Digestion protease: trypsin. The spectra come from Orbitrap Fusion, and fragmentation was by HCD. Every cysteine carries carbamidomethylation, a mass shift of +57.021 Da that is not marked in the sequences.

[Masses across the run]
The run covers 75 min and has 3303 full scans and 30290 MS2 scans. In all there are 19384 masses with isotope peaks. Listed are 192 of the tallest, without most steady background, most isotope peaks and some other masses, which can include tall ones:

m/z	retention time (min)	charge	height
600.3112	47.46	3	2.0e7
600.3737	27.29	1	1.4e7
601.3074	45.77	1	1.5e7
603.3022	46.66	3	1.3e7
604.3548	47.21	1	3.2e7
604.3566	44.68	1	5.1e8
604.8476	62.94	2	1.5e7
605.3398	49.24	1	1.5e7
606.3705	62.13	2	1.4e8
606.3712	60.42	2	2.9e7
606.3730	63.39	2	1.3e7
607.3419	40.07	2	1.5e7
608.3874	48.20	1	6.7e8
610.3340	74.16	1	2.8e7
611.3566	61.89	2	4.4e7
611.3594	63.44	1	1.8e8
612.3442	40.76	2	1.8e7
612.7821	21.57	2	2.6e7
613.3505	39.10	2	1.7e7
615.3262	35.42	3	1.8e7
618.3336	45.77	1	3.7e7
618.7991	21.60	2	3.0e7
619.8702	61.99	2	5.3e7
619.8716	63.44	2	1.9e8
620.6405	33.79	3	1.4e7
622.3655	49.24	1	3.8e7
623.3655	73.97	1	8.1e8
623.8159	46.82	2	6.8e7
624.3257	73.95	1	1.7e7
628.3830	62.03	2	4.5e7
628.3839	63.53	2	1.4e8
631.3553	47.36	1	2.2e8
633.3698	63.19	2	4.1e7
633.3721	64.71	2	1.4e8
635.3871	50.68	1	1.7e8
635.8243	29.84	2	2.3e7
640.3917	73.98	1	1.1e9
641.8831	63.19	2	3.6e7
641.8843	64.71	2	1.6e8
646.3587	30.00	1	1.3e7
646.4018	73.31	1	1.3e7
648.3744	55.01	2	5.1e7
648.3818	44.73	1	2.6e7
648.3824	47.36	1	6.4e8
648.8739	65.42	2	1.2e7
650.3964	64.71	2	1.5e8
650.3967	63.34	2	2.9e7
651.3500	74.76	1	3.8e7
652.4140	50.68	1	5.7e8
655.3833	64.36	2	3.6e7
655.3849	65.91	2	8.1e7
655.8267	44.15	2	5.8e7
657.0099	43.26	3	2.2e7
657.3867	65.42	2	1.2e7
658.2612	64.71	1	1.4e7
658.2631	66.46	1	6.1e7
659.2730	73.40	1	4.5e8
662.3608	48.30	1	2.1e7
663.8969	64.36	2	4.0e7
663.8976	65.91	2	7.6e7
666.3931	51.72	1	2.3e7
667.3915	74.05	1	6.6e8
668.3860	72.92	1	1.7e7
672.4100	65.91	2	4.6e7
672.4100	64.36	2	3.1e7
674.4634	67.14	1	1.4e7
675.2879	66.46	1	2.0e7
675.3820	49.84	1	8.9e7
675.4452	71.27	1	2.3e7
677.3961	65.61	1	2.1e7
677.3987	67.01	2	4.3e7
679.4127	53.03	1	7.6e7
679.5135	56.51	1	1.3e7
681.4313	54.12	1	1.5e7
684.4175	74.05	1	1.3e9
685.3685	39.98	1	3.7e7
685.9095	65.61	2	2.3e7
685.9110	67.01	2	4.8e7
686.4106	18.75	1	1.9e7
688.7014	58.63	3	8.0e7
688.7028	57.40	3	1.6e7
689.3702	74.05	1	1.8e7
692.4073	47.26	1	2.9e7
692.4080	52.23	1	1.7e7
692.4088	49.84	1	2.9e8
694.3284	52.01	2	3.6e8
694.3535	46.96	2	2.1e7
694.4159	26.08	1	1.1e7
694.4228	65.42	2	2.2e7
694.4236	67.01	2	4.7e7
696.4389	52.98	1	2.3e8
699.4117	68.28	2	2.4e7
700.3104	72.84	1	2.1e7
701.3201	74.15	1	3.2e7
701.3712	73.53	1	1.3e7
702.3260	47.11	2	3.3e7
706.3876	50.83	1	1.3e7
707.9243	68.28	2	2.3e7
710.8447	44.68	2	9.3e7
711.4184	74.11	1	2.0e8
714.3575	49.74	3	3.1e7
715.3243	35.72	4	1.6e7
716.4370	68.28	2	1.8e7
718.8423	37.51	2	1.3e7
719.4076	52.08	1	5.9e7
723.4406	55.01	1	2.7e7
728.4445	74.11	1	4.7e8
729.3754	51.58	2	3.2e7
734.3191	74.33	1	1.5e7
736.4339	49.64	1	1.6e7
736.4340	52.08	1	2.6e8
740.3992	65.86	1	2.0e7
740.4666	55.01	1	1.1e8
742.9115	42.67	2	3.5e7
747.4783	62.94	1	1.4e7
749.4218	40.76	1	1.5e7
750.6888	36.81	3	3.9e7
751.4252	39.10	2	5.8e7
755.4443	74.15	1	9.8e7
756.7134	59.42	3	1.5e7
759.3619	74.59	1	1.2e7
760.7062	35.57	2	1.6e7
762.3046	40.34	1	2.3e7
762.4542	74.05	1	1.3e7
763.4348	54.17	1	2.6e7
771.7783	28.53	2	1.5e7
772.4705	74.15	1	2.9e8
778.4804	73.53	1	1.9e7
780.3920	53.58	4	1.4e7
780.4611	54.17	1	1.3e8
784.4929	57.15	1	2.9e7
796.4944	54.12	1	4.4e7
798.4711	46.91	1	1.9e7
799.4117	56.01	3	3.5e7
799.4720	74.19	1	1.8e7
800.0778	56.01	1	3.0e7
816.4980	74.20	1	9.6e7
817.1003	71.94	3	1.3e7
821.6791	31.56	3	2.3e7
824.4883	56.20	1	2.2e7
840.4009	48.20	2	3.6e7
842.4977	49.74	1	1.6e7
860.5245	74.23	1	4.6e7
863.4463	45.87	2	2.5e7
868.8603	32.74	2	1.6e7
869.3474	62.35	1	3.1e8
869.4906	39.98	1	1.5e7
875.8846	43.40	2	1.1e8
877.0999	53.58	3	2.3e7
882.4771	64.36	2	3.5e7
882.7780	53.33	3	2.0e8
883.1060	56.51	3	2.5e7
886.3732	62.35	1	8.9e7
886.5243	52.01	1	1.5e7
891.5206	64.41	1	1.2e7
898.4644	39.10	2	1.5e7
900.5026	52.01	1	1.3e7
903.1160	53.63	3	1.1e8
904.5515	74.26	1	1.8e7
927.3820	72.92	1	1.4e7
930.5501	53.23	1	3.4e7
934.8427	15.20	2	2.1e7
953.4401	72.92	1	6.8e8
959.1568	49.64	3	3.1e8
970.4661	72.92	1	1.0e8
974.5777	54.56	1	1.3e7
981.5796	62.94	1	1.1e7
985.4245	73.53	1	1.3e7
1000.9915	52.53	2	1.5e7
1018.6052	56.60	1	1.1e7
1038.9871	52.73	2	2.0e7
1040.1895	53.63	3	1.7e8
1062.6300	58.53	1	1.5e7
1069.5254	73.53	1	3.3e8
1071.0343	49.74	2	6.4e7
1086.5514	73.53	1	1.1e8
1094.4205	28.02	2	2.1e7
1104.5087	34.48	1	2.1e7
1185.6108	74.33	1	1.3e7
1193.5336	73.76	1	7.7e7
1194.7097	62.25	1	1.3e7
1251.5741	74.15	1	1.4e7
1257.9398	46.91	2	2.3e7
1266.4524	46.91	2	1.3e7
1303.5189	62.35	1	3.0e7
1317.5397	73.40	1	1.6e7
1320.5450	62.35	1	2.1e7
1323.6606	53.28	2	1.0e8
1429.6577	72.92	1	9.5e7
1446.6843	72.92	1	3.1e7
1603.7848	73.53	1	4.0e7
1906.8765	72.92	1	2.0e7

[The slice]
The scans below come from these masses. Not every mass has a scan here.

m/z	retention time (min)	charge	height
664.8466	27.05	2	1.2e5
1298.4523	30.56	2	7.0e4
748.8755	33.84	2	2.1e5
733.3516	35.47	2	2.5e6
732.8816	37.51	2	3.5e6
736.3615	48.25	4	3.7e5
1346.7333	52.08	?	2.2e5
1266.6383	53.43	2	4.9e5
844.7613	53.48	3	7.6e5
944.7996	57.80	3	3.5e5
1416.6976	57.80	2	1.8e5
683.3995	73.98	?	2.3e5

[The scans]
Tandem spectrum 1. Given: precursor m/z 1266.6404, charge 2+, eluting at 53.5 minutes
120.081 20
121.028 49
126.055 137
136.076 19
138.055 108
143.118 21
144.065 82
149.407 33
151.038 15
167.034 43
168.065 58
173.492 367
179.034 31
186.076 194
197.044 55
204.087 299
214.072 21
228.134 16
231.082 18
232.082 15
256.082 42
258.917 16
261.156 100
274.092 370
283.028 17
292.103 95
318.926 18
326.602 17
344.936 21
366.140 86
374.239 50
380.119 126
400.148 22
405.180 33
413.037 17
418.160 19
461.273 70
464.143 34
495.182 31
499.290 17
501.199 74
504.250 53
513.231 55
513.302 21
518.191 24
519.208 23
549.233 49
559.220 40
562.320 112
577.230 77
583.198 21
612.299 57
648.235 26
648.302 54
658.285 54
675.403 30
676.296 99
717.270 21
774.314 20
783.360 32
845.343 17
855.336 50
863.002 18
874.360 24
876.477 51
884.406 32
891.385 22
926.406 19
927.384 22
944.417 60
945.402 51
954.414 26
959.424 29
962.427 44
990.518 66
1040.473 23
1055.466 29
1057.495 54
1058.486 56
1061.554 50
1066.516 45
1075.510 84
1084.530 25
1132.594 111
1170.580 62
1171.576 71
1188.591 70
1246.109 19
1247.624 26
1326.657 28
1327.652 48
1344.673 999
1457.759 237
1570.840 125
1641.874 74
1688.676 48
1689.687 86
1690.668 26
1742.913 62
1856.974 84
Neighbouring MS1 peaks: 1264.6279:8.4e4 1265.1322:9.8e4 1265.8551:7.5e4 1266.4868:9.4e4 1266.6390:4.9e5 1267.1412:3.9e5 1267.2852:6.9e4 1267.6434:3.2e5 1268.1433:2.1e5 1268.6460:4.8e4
Peptide call: GDSGM[Oxidation]LVNTALLPDAANSNITSIGGK
Estimated probability: 99%
Runners-up: none
Ions assigned: internal NI = 228.134; y3 = 261.156; y4 = 374.239; b5-CH4SO = 400.148; internal SGM[Oxidation]L = 405.180; y5 = 461.273; b5 = 464.143; b6-CH4SO = 513.231; a6 = 549.233; b6-H2O = 559.220; y6 = 562.320; b6 = 577.230; b7-CH4SO = 612.299; a7 = 648.302; b7-H2O = 658.285; y7 = 675.403; b7 = 676.296; b9-NH3 = 874.360; y9 = 876.477; b9 = 891.385; b10-H2O = 944.417; b10-NH3 = 945.402; b10 = 962.427; y10 = 990.518; b11-H2O = 1057.495; b11-NH3 = 1058.486; y11 = 1061.554; b11 = 1075.510; y12 = 1132.594; b12-H2O = 1170.580; b12-NH3 = 1171.576; b12 = 1188.591; y13 = 1247.624; y14-H2O = 1326.657; y14-NH3 = 1327.652; y14 = 1344.673; y15 = 1457.759; y16 = 1570.840; y17 = 1641.874; y18 = 1742.913; y19 = 1856.974

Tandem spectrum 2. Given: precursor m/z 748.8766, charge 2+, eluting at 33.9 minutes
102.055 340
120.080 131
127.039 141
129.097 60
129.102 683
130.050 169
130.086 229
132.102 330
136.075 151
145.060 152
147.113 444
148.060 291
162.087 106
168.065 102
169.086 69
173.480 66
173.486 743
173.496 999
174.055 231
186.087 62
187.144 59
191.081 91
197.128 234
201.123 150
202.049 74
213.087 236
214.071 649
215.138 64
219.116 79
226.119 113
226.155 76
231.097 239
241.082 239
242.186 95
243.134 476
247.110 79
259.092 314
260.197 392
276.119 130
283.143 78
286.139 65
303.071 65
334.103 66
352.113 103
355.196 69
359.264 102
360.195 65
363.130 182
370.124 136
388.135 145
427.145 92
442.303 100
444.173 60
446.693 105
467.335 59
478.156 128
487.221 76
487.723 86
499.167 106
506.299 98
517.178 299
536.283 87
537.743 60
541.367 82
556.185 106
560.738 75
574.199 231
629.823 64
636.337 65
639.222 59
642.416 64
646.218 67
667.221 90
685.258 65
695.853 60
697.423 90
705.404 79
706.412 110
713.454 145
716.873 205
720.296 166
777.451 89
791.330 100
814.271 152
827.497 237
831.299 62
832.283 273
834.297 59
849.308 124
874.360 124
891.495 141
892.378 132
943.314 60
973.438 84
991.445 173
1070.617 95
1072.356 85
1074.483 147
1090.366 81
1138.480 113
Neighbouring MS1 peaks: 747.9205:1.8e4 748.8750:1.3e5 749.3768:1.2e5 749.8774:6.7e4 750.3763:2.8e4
Peptide call: SGW[Dioxidation]DKNATVM[Oxidation]VLK
Estimated probability: 90%
Runners-up: none
Ions assigned: y1-H2O = 129.102; y1-NH3 = 130.086; b2 = 145.060; y1 = 147.113; y2-H2O = 242.186; y2 = 260.197; y3 = 359.264; internal M[Oxidation]VL = 360.195; b3 = 363.130; y4-CH4SO = 442.303; b8++ = 446.693; b4 = 478.156; b9-H2O++ = 487.221; b9-H2O++ iso1 = 487.723; y4 = 506.299; y5-CH4SO = 541.367; b10-H2O++ = 560.738; y6-CH4SO = 642.416; y6 = 706.412; y7-CH4SO = 713.454; parent-CH4SO++ = 716.873; b6 = 720.296; y7 = 777.451; b7 = 791.330; y8-CH4SO = 827.497; b8-H2O = 874.360; y8 = 891.495; b8 = 892.378; b9-H2O = 973.438; b9 = 991.445; y10-CH4SO = 1070.617; b10-CH4SO = 1074.483; b10 = 1138.480

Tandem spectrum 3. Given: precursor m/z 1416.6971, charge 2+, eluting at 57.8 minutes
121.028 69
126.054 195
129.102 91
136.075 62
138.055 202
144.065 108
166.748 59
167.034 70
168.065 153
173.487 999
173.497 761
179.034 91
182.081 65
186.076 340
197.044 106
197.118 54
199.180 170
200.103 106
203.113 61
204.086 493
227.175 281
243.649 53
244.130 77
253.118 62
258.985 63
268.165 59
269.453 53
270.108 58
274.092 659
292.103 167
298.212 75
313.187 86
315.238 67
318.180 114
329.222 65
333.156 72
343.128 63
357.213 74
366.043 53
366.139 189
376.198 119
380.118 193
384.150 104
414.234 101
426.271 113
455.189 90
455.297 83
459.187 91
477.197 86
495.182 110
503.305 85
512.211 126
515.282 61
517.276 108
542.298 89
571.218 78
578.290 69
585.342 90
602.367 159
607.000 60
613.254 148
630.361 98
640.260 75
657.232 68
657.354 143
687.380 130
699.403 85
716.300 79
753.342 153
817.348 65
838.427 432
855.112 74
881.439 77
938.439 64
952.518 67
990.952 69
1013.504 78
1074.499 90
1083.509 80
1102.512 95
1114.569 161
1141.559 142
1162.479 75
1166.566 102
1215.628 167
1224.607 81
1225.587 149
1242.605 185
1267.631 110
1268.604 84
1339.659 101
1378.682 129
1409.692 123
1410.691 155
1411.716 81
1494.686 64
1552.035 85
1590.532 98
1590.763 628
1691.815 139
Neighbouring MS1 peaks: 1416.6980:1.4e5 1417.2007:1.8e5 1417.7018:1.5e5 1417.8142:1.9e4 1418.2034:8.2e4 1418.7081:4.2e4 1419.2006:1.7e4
Peptide call: ILAQGFGPDNQTPDYTYLKGDITAAY
Estimated probability: 99%
Runners-up: none
Ions assigned: imm. Y = 136.075; y1 = 182.081; a2 = 199.180; b2 = 227.175; internal TAA = 244.130; y2 = 253.118; internal GPD = 270.108; b3 = 298.212; internal LAQ = 313.187; internal QGF = 333.156; internal ITAA = 357.213; internal GPDN = 384.150; internal LKGD = 414.234; b4 = 426.271; internal PDNQ = 455.189; internal TPDY = 477.197; a6 = 602.367; b6 = 630.361; internal PDYTY = 640.260; b7 = 687.380; internal PDYTYL = 753.342; y8 = 838.427; b10 = 1013.504; y10 = 1114.569; b11 = 1141.559; y11 = 1215.628; b12-H2O = 1224.607; b12-NH3 = 1225.587; b12 = 1242.605; b13 = 1339.659; y12 = 1378.682; y14 = 1590.763; y15 = 1691.815

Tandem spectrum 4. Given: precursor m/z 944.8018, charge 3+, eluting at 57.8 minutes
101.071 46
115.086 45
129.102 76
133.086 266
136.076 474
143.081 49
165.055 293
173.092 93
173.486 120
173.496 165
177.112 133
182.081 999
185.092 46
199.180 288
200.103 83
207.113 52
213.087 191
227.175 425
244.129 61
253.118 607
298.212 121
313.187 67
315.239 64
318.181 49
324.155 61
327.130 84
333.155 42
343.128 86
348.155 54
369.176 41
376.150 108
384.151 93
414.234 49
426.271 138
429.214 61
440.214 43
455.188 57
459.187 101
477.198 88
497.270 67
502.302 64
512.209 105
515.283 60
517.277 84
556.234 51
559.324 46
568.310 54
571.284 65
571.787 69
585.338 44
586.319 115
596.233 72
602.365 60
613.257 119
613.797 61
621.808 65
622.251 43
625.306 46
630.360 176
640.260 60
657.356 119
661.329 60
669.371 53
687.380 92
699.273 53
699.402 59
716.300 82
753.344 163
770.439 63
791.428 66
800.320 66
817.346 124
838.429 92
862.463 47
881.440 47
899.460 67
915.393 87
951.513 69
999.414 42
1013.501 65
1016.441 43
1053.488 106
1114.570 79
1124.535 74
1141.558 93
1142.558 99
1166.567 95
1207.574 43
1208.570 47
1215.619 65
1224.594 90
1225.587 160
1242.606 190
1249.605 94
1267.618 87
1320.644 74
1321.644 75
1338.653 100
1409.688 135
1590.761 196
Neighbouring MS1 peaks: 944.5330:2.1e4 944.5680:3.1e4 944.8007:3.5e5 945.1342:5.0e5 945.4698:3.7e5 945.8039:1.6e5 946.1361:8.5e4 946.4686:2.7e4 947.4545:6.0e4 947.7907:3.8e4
The same neutral mass as scan 3, at another charge and at about the same time. The peaks in common include that scan's b11, b12, y1, y2, y8, y10, y11 and y14.
Peptide call: ILAQGFGPDNQTPDYTYLKGDITAAY
Estimated probability: 99%
Runners-up: none
Ions assigned: imm. Q = 101.071; internal AA-CO = 115.086; imm. Y = 136.076; internal AA = 143.081; internal TA = 173.092; y1 = 182.081; internal PD-CO = 185.092; a2 = 199.180; internal AQ = 200.103; internal PD = 213.087; b2 = 227.175; internal TAA = 244.129; y2 = 253.118; b3 = 298.212; internal LAQ = 313.187; y3 = 324.155; internal PDN = 327.130; internal QGF = 333.155; internal PDY = 376.150; internal GPDN = 384.151; internal LKGD = 414.234; b4 = 426.271; internal PDNQ = 455.188; internal TPDY = 477.198; internal PDNQT = 556.234; a6 = 602.365; b6 = 630.360; internal PDYTY = 640.260; b7-H2O = 669.371; b7 = 687.380; internal PDYTYL = 753.344; y8 = 838.429; b9-H2O = 881.440; b9 = 899.460; y9 = 951.513; b10 = 1013.501; y10 = 1114.570; b11-NH3 = 1124.535; b11 = 1141.558; b11 iso1 = 1142.558; y11 = 1215.619; b12-H2O = 1224.594; b12-NH3 = 1225.587; b12 = 1242.606; b13-H2O = 1321.644; y14 = 1590.761

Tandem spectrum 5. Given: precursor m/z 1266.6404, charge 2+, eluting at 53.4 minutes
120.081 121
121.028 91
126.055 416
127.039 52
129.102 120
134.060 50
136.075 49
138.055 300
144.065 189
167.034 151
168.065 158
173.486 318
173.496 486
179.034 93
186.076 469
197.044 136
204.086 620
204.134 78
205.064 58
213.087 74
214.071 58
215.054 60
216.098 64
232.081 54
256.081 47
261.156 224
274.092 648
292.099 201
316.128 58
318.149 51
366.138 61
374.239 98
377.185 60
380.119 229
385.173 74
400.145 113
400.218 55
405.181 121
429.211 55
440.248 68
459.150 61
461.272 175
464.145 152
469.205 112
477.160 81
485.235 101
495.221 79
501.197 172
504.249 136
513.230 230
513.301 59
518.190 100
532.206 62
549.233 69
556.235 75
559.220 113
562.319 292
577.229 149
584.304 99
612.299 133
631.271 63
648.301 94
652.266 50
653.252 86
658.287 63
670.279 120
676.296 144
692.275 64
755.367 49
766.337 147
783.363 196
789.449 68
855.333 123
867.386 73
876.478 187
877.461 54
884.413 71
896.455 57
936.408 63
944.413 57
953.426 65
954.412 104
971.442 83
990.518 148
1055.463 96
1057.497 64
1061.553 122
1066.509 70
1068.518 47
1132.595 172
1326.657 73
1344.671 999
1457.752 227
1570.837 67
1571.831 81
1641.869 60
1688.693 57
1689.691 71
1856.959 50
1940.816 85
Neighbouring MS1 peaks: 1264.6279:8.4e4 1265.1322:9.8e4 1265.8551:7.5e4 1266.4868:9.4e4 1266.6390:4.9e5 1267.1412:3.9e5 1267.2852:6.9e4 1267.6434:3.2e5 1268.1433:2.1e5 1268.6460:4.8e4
The same precursor as scan 1 and at about the same time. Shared peaks include that scan's y10, y11, y12, y14, y15, y16, y17 and y19.
Peptide call: GDSGM[Oxidation]LVNTALLPDAANSNITSIGGK
Estimated probability: 99%
Runners-up: none
Ions assigned: y1-H2O = 129.102; y2 = 204.134; y3 = 261.156; internal NSN = 316.128; internal GM[Oxidation]L = 318.149; y4 = 374.239; b5-CH4SO = 400.145; internal NTAL = 400.218; internal SGM[Oxidation]L = 405.181; internal NSNI = 429.211; y5 = 461.272; b5 = 464.145; internal PDAAN = 469.205; b6-CH4SO = 513.230; a6 = 549.233; internal PDAANS = 556.235; b6-H2O = 559.220; y6 = 562.319; b6 = 577.229; b7-CH4SO = 612.299; a7 = 648.301; b7-H2O = 658.287; b7 = 676.296; y8 = 789.449; y9 = 876.478; b10-H2O = 944.413; y10 = 990.518; b11-H2O = 1057.497; y11 = 1061.553; y12 = 1132.595; y14-H2O = 1326.657; y14 = 1344.671; y15 = 1457.752; y16 = 1570.837; y16 iso1 = 1571.831; y17 = 1641.869; y19 = 1856.959

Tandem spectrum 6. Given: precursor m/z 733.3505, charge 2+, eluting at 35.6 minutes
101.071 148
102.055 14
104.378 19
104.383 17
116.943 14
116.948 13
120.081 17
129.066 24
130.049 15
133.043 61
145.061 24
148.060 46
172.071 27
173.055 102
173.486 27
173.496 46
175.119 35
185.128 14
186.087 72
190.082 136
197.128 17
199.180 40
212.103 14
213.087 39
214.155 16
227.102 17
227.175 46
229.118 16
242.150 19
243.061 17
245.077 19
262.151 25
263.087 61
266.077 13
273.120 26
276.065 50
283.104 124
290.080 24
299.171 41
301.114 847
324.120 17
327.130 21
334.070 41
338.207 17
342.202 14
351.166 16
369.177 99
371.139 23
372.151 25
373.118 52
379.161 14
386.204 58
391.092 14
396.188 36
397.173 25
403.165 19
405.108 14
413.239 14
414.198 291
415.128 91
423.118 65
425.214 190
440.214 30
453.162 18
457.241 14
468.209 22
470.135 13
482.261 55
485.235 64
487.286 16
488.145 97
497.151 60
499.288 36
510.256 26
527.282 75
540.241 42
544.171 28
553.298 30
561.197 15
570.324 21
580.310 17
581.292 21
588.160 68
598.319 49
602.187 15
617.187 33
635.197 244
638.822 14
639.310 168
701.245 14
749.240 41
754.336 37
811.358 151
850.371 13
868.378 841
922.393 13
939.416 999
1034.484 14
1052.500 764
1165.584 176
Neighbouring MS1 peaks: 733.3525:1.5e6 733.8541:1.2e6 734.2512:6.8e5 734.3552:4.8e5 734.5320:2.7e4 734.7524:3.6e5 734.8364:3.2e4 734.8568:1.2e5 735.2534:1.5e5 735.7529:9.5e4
Peptide call: DGQILAGGDVDYSR
Estimated probability: 99%
Runners-up: none
Ions assigned: imm. Q = 101.071; internal AG = 129.066; a2 = 145.061; b2 = 173.055; y1 = 175.119; internal LA = 185.128; internal GQ = 186.087; internal IL-CO = 199.180; internal QI-CO = 214.155; internal IL = 227.175; internal QI = 242.150; y2 = 262.151; a3 = 273.120; b3-H2O = 283.104; internal GQI = 299.171; b3 = 301.114; a4 = 386.204; b4-H2O = 396.188; b4-NH3 = 397.173; b4 = 414.198; y3 = 425.214; a5 = 499.288; b5-NH3 = 510.256; b5 = 527.282; y4 = 540.241; a6 = 570.324; b6-H2O = 580.310; b6-NH3 = 581.292; b6 = 598.319; y5 = 639.310; y6 = 754.336; y7 = 811.358; y8-H2O = 850.371; y8 = 868.378; y9-NH3 = 922.393; y9 = 939.416; y10-H2O = 1034.484; y10 = 1052.500; y11 = 1165.584

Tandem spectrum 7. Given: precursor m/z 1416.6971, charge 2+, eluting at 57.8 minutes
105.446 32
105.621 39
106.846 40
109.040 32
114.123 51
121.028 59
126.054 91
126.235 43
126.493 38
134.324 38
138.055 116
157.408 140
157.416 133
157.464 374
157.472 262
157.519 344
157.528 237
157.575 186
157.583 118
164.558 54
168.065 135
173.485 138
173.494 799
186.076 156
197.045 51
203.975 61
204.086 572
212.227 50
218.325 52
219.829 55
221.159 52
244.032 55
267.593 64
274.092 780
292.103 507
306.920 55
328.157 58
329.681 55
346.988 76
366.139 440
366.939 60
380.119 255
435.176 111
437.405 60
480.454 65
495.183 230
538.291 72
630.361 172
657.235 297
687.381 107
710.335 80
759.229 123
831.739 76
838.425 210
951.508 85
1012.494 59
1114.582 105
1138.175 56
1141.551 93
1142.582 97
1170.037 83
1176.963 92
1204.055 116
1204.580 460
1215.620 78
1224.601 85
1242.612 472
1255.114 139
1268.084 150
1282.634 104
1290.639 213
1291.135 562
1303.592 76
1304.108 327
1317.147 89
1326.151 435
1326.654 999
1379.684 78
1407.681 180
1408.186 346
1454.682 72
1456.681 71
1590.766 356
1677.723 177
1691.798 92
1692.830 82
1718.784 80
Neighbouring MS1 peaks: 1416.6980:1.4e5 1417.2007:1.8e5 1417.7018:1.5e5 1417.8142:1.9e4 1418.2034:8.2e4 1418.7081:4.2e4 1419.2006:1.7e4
Same precursor as scan 3 and at about the same time. The peaks in common include that scan's b7, b11, b12, y8, y10, y11, y14 and y15.
Peptide call: ILAQGFGPDNQTPDYTYLKGDITAAY
Estimated probability: 99%
Runners-up: none
Ions assigned: y5 = 538.291; b6 = 630.361; b7 = 687.381; y7 = 710.335; y8 = 838.425; y9 = 951.508; y10 = 1114.582; b11 = 1141.551; y22++ = 1204.055; b22++ = 1204.580; y11 = 1215.620; b12-H2O = 1224.601; b12 = 1242.612; b23++ = 1255.114; y23++ = 1268.084; b24++ = 1290.639; b24++ iso1 = 1291.135; y24++ = 1303.592; b25-H2O++ = 1317.147; b25++ = 1326.151; b25++ iso1 = 1326.654; parent-H2O++ = 1407.681; parent-NH3++ = 1408.186; b14 = 1454.682; y14 = 1590.766; y15 = 1691.798; b16 = 1718.784

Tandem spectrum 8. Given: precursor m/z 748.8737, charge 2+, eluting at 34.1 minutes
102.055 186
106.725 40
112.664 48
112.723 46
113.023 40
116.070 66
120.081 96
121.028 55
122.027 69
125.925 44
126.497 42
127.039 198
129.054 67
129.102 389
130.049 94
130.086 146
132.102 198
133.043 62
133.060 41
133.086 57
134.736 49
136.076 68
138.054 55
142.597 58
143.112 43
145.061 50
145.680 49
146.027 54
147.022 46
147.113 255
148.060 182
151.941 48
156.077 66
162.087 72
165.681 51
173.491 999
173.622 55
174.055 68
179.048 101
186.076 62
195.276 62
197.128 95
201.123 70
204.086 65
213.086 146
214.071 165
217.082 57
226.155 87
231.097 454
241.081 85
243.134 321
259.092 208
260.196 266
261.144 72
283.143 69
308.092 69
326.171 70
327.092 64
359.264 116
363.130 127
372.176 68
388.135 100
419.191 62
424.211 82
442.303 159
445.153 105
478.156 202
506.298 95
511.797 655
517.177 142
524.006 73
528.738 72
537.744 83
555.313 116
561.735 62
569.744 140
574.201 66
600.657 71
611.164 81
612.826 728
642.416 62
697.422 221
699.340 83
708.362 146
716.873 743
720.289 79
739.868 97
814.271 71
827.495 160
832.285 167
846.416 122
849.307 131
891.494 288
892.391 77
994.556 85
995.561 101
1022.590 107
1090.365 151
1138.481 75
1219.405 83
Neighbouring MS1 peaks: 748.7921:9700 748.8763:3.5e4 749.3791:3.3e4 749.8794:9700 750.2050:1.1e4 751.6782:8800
Same precursor as scan 2 and at about the same time. The peaks in common include scan 2's b4, b6, b10, y1, y2, y3, y4 and y8.
Peptide call: SGW[Dioxidation]DKNATVM[Oxidation]VLK
Estimated probability: 90%
Runners-up: none
Ions assigned: y1-H2O = 129.102; y1-NH3 = 130.086; b2 = 145.061; y1 = 147.113; y2 = 260.196; y3 = 359.264; b3 = 363.130; y4-CH4SO = 442.303; b4 = 478.156; y4 = 506.298; b10++ = 569.744; y6-CH4SO = 642.416; parent-CH4SO++ = 716.873; b6 = 720.289; parent-H2O++ = 739.868; y8-CH4SO = 827.495; y8 = 891.494; b10 = 1138.481

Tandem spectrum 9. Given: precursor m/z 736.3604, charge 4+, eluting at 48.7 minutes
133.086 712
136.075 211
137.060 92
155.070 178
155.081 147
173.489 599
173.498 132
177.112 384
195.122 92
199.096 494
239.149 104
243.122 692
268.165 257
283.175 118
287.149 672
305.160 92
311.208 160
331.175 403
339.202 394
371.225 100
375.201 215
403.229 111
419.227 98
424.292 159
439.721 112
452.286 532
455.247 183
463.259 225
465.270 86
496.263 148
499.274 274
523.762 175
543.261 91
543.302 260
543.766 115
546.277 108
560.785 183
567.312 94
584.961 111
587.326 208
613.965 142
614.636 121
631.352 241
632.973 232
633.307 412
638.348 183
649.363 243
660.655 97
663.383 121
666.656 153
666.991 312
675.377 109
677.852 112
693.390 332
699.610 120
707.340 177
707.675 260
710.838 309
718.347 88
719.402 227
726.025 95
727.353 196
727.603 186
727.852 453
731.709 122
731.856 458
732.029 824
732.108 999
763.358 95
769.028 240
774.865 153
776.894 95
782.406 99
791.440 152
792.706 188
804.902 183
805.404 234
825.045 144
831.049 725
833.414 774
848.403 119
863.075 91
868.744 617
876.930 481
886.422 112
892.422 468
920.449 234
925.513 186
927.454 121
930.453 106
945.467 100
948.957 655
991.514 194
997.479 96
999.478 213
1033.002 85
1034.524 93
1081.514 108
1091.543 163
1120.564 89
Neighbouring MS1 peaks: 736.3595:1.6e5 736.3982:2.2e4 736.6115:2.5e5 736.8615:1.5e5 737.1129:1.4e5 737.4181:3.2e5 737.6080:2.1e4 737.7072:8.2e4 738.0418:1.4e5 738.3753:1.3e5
Peptide call: GPLAIDAGSYTGSSGGYNSPHNKNFFKR
Estimated probability: 90%
Runners-up: none
Ions assigned: imm. Y = 136.075; b2 = 155.081; b3 = 268.165; a4 = 311.208; b4 = 339.202; a5 = 424.292; b5 = 452.286; b6 = 567.312; y15+++ = 584.961; y16+++ = 613.965; y17+++ = 632.973; y17+++ iso1 = 633.307; b7 = 638.348; y18+++ = 666.656; y18+++ iso1 = 666.991; parent-H2O++++ = 731.856; parent-NH3++++ = 732.108; y21+++ = 769.028; b9 = 782.406; y22+++ = 792.706; y13++ = 804.902; y13++ iso1 = 805.404; y23+++ = 831.049; y14++ = 833.414; y24+++ = 868.744; y15++ = 876.930; y25+++ = 892.422; y16++ = 920.449; b10-H2O = 927.454; b10 = 945.467; y17++ = 948.957; y18++ = 999.478

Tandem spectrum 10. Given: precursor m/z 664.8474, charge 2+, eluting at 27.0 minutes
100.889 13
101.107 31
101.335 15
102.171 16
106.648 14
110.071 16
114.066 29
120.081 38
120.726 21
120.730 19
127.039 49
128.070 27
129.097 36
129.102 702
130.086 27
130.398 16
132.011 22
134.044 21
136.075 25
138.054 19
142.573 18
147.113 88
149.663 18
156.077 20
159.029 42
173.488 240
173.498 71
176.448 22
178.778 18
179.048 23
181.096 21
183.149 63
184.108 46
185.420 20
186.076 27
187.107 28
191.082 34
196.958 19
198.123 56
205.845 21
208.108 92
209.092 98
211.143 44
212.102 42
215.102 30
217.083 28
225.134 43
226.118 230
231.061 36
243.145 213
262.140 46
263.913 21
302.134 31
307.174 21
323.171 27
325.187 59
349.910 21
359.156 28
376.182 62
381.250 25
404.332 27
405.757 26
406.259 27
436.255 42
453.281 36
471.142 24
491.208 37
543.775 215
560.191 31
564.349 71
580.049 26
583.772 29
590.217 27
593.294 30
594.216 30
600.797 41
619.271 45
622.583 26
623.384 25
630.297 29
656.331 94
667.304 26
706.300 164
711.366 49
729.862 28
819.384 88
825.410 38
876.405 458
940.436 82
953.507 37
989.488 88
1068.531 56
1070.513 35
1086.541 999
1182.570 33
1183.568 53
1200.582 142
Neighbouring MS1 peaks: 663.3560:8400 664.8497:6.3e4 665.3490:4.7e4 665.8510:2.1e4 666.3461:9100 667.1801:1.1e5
Peptide call: KNPLGLSQDNDK
Estimated probability: 99%
Runners-up: none
Ions assigned: a1 = 101.107; y1-H2O = 129.102; y1-NH3 = 130.086; y1 = 147.113; internal PL-CO = 183.149; internal NP-CO = 184.108; internal PL = 211.143; internal NP = 212.102; b2-H2O = 225.134; b2-NH3 = 226.118; b2 = 243.145; y2 = 262.140; b3-NH3 = 323.171; internal NPL = 325.187; y3-NH3 = 359.156; y3 = 376.182; internal PLGL = 381.250; b4-NH3 = 436.255; b4 = 453.281; y4 = 491.208; y10++ = 543.775; y11++ = 600.797; y5 = 619.271; b6 = 623.384; parent-NH3++ = 656.331; y6 = 706.300; y7 = 819.384; y8 = 876.405; b9 = 953.507; y9 = 989.488; y10-H2O = 1068.531; y10 = 1086.541; b11 = 1182.570; y11-NH3 = 1183.568; y11 = 1200.582

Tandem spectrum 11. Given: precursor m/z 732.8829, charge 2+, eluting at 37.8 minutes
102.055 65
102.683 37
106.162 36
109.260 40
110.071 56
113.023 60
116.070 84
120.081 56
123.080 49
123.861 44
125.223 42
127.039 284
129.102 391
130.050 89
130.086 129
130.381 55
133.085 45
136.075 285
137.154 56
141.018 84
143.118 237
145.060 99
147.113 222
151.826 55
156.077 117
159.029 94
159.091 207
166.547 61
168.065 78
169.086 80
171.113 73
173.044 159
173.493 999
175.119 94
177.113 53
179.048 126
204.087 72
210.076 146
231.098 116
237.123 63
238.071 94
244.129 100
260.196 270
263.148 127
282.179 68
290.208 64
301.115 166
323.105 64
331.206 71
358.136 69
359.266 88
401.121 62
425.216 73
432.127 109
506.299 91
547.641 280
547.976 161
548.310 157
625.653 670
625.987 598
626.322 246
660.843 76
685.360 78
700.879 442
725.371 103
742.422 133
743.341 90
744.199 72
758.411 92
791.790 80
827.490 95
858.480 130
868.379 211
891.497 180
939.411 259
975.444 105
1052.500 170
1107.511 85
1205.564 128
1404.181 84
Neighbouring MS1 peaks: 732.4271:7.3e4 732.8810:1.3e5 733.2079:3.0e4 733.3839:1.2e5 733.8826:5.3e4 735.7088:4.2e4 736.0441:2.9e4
Peptide call: SGWDKNATVM[Oxidation]VLK
Estimated probability: 40%
Runners-up: none
Ions assigned: y1-H2O = 129.102; y1-NH3 = 130.086; b2 = 145.060; y1 = 147.113; imm. W = 159.091; y2 = 260.196; y3 = 359.266; y4 = 506.299; parent-CH4SO++ = 700.879; y8 = 891.497; b11 = 1205.564

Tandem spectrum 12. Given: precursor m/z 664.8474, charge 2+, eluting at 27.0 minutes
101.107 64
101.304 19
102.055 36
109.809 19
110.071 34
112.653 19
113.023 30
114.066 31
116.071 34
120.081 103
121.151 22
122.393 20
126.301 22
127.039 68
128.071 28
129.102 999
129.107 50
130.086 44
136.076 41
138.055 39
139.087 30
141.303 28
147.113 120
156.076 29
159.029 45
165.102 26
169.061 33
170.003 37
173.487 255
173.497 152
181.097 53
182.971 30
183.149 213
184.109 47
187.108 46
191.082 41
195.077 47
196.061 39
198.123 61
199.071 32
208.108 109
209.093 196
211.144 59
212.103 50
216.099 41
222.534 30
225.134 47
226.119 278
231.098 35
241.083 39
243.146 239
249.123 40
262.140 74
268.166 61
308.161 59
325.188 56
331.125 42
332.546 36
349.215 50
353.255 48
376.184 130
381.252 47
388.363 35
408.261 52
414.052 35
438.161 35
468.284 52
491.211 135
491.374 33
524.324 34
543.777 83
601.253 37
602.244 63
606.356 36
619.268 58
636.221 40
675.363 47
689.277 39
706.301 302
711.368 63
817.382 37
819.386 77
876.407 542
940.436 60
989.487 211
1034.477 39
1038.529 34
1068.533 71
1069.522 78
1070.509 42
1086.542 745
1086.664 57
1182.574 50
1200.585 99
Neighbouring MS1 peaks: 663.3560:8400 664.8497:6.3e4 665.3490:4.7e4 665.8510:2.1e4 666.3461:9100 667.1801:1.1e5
Same precursor as scan 10 and at about the same time. Shared peaks include that scan's y5, y6, y7, y8, y9, y10, y10++ and y11.
Peptide call: KNPLGLSQDNDK
Estimated probability: 99%
Runners-up: none
Ions assigned: a1 = 101.107; y1-H2O = 129.102; y1-NH3 = 130.086; y1 = 147.113; internal PL-CO = 183.149; internal NP-CO = 184.109; internal PL = 211.144; internal NP = 212.103; internal SQ = 216.099; b2-H2O = 225.134; b2-NH3 = 226.119; b2 = 243.146; y2 = 262.140; internal PLG = 268.166; internal NPL = 325.188; internal SQD = 331.125; y3 = 376.184; internal PLGL = 381.252; internal PLGLS = 468.284; y4 = 491.211; y10++ = 543.777; y5-H2O = 601.253; y5-NH3 = 602.244; b6-NH3 = 606.356; y5 = 619.268; y6-NH3 = 689.277; y6 = 706.301; y7 = 819.386; y8 = 876.407; y9 = 989.487; y10-H2O = 1068.533; y10-NH3 = 1069.522; y10 = 1086.542; b11 = 1182.574; y11 = 1200.585

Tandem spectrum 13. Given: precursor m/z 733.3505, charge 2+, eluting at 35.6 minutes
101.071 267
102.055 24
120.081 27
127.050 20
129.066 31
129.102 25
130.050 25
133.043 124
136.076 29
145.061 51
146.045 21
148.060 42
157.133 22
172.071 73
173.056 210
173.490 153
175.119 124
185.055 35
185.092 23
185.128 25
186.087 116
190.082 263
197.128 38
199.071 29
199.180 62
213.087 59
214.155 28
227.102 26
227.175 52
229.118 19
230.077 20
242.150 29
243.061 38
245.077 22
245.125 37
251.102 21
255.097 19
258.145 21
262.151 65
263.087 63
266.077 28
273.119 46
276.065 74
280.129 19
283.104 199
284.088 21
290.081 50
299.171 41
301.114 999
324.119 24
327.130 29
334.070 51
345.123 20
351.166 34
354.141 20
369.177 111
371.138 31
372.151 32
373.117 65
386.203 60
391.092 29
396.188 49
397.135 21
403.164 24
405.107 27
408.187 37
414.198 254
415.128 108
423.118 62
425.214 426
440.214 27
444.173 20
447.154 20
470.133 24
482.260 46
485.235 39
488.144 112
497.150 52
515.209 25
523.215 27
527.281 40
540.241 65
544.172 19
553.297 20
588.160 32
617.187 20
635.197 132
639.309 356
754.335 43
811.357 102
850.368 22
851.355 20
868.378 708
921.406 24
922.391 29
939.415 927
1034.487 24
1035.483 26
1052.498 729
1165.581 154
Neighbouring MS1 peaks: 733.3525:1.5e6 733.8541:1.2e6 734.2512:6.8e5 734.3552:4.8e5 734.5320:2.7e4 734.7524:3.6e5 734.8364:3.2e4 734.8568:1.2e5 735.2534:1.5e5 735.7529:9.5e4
The same precursor as scan 6 and at about the same time. Recurring here: that scan's y4, y5, y6, y7, y8, y9, y10 and y11.
Peptide call: DGQILAGGDVDYSR
Estimated probability: 99%
Runners-up: none
Ions assigned: imm. Q = 101.071; internal AG = 129.066; imm. Y = 136.076; a2 = 145.061; internal LA-CO = 157.133; b2 = 173.056; y1 = 175.119; internal LA = 185.128; internal GQ = 186.087; internal IL-CO = 199.180; internal QI-CO = 214.155; internal IL = 227.175; internal GGD = 230.077; internal QI = 242.150; y2-NH3 = 245.125; internal YS = 251.102; y2 = 262.151; a3 = 273.119; b3-H2O = 283.104; b3-NH3 = 284.088; internal GQI = 299.171; b3 = 301.114; a4 = 386.203; b4-H2O = 396.188; y3-NH3 = 408.187; b4 = 414.198; y3 = 425.214; y4-NH3 = 523.215; b5 = 527.281; y4 = 540.241; y5 = 639.309; y6 = 754.335; y7 = 811.357; y8-H2O = 850.368; y8-NH3 = 851.355; y8 = 868.378; y9-H2O = 921.406; y9-NH3 = 922.391; y9 = 939.415; y10-H2O = 1034.487; y10-NH3 = 1035.483; y10 = 1052.498; y11 = 1165.581

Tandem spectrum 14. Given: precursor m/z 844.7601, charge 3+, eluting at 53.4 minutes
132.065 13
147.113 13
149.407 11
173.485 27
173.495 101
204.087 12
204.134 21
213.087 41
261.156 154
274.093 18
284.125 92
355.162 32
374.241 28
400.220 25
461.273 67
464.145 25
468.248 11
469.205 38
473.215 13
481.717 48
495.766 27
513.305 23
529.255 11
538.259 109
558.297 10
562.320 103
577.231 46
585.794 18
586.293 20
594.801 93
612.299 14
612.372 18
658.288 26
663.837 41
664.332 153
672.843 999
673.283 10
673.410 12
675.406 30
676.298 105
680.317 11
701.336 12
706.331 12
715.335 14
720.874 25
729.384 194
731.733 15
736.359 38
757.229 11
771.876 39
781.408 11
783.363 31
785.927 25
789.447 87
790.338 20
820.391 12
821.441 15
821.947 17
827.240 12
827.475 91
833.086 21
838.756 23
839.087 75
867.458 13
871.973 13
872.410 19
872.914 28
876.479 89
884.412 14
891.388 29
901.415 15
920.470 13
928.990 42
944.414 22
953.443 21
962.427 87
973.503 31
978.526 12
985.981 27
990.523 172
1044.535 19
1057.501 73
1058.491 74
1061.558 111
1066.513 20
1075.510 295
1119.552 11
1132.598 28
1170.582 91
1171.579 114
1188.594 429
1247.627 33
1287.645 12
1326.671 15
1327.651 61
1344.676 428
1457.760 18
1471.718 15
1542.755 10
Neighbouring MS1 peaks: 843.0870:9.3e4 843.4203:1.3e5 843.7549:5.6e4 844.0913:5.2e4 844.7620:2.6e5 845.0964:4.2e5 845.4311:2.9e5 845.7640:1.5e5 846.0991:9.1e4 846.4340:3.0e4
The same neutral mass as scan 1, at another charge and at about the same time. The peaks in common include scan 1's y7, y9, y10, y11, y12, y13, y14 and y15.
Peptide call: GDSGM[Oxidation]LVNTALLPDAANSNITSIGGK
Estimated probability: 99%
Runners-up: none
Ions assigned: y1 = 147.113; y2 = 204.134; internal PD = 213.087; y3 = 261.156; internal PDA = 284.125; internal PDAA = 355.162; y4 = 374.241; internal NTAL = 400.220; y5 = 461.273; b5 = 464.145; internal PDAAN = 469.205; y10++ = 495.766; y6 = 562.320; b6 = 577.231; b7-CH4SO = 612.299; b7-H2O = 658.288; y14-H2O++ = 663.837; y14-NH3++ = 664.332; y14++ = 672.843; y7 = 675.406; b7 = 676.298; y15-NH3++ = 720.874; y15++ = 729.384; y16++ = 785.927; y8 = 789.447; b8 = 790.338; y17++ = 821.441; y17++ iso1 = 821.947; parent-H2O+++ = 838.756; parent-NH3+++ = 839.087; y18++ = 871.973; y9 = 876.479; b9 = 891.388; y19-NH3++ = 920.470; y19++ = 928.990; b10-H2O = 944.414; b10 = 962.427; y10-NH3 = 973.503; y20++ = 978.526; y10 = 990.523; y11-NH3 = 1044.535; b11-H2O = 1057.501; b11-NH3 = 1058.491; y11 = 1061.558; b11 = 1075.510; y12 = 1132.598; b12-H2O = 1170.582; b12-H2O iso1 = 1171.579; b12 = 1188.594; y13 = 1247.627; y14-H2O = 1326.671; y14-NH3 = 1327.651; y14 = 1344.676; y15 = 1457.760; b15 = 1471.718; b16 = 1542.755

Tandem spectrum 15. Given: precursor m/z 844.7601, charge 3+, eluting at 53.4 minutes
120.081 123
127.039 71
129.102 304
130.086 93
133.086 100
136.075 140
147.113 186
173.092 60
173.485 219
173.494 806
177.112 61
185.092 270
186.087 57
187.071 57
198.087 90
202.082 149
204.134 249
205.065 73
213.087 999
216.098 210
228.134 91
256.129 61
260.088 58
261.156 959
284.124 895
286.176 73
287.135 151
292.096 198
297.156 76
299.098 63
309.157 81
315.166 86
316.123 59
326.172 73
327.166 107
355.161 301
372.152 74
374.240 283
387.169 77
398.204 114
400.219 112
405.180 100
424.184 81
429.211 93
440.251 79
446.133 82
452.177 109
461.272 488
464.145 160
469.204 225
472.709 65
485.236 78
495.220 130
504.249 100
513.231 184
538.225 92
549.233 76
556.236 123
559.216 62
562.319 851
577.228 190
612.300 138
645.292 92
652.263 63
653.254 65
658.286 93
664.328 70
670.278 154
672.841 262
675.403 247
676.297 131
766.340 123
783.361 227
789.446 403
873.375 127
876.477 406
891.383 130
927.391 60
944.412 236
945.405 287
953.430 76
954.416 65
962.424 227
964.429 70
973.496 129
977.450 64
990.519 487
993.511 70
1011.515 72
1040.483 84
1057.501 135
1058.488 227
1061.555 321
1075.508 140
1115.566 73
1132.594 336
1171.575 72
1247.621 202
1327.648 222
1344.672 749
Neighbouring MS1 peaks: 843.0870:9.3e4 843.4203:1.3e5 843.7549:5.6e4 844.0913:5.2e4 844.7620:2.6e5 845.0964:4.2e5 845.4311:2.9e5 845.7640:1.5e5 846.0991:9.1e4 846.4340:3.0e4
Same precursor as scan 14 and at about the same time. Shared peaks include scan 14's y8, y9, y10, y11, y12, y13, y14 and y14++.
Peptide call: GDSGM[Oxidation]LVNTALLPDAANSNITSIGGK
Estimated probability: 99%
Runners-up: none
Ions assigned: y1-H2O = 129.102; y1-NH3 = 130.086; y1 = 147.113; internal TA = 173.092; internal PD-CO = 185.092; internal AN = 186.087; internal DA = 187.071; internal NT-H2O = 198.087; internal NS = 202.082; y2 = 204.134; internal GM[Oxidation] = 205.065; internal PD = 213.087; internal NT = 216.098; internal NI = 228.134; b3 = 260.088; y3 = 261.156; internal PDA = 284.124; internal TAL = 286.176; internal NTA = 287.135; internal SGM[Oxidation] = 292.096; internal VNT-H2O = 297.156; b4-H2O = 299.098; internal VNT = 315.166; internal NSN = 316.123; internal LPD = 326.172; internal PDAA = 355.161; internal DAAN = 372.152; y4 = 374.240; internal NTAL = 400.219; internal SGM[Oxidation]L = 405.180; internal NSNI = 429.211; b5-H2O = 446.133; y5 = 461.272; b5 = 464.145; internal PDAAN = 469.204; b6-CH4SO = 513.231; a6 = 549.233; internal PDAANS = 556.236; b6-H2O = 559.216; y6 = 562.319; b6 = 577.228; b7-CH4SO = 612.300; b7-H2O = 658.286; y14-NH3++ = 664.328; y14++ = 672.841; y7 = 675.403; b7 = 676.297; y8 = 789.446; b9-H2O = 873.375; y9 = 876.477; b9 = 891.383; b10-H2O = 944.412; b10-NH3 = 945.405; b10 = 962.424; y10-NH3 = 973.496; y10 = 990.519; b11-CH4SO = 1011.515; b11-H2O = 1057.501; b11-NH3 = 1058.488; y11 = 1061.555; b11 = 1075.508; y12-NH3 = 1115.566; y12 = 1132.594; b12-NH3 = 1171.575; y13 = 1247.621; y14-NH3 = 1327.648; y14 = 1344.672

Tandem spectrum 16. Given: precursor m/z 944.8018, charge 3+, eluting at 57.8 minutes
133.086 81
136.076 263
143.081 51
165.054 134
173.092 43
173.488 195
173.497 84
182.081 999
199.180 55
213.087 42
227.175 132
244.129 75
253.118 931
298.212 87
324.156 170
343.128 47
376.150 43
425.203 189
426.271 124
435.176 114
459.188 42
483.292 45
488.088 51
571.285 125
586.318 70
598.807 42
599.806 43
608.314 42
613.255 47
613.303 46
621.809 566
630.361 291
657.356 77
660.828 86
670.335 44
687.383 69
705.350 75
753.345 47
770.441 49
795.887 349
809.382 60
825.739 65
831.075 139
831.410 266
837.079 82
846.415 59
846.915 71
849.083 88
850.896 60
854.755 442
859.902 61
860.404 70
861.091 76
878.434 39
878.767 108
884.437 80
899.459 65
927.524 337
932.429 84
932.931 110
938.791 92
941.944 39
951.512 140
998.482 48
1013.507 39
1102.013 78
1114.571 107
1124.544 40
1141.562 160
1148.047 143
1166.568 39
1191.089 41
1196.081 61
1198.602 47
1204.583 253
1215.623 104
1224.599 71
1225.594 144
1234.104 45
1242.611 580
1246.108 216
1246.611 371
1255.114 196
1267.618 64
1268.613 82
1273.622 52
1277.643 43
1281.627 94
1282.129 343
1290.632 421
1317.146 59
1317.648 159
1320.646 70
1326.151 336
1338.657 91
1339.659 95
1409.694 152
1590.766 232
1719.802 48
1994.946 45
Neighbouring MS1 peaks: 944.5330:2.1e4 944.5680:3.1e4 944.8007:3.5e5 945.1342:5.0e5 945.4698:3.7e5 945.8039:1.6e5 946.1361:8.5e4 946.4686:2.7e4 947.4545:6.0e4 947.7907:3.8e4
Same precursor as scan 4 and at about the same time. The peaks in common include that scan's b12, y1, y2, y3, y9, y10, y11 and y14.
Peptide call: ILAQGFGPDNQTPDYTYLKGDITAAY
Estimated probability: 99%
Runners-up: none
Ions assigned: imm. Y = 136.076; internal AA = 143.081; internal TA = 173.092; y1 = 182.081; a2 = 199.180; internal PD = 213.087; b2 = 227.175; internal TAA = 244.129; y2 = 253.118; b3 = 298.212; y3 = 324.156; internal PDY = 376.150; y4 = 425.203; b4 = 426.271; b5 = 483.292; y11-NH3++ = 599.806; y11++ = 608.314; b6 = 630.361; b7 = 687.383; internal PDYTYL = 753.345; y14++ = 795.887; y15++ = 846.415; y15++ iso1 = 846.915; b9 = 899.459; parent-H2O+++ = 938.791; y9 = 951.512; b10 = 1013.507; y20++ = 1102.013; y10 = 1114.571; b11-NH3 = 1124.544; b11 = 1141.562; b21++ = 1148.047; b22-NH3++ = 1196.081; y11-NH3 = 1198.602; b22++ = 1204.583; y11 = 1215.623; b12-H2O = 1224.599; b12-NH3 = 1225.594; b12 = 1242.611; b23-H2O++ = 1246.108; b23-NH3++ = 1246.611; b23++ = 1255.114; b24-H2O++ = 1281.627; b24-NH3++ = 1282.129; b24++ = 1290.632; b25-H2O++ = 1317.146; b25-NH3++ = 1317.648; b25++ = 1326.151; b13 = 1339.659; y14 = 1590.766; b18 = 1994.946

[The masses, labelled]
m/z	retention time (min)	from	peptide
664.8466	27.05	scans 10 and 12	KNPLGLSQDNDK
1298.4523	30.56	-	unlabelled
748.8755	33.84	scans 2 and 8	SGW[Dioxidation]DKNATVM[Oxidation]VLK
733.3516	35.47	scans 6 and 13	DGQILAGGDVDYSR
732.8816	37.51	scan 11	SGWDKNATVM[Oxidation]VLK (only a guess)
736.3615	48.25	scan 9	GPLAIDAGSYTGSSGGYNSPHNKNFFKR
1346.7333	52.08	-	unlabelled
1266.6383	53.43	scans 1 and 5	GDSGM[Oxidation]LVNTALLPDAANSNITSIGGK
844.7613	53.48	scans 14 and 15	GDSGM[Oxidation]LVNTALLPDAANSNITSIGGK
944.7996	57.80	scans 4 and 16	ILAQGFGPDNQTPDYTYLKGDITAAY
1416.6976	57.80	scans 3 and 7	ILAQGFGPDNQTPDYTYLKGDITAAY
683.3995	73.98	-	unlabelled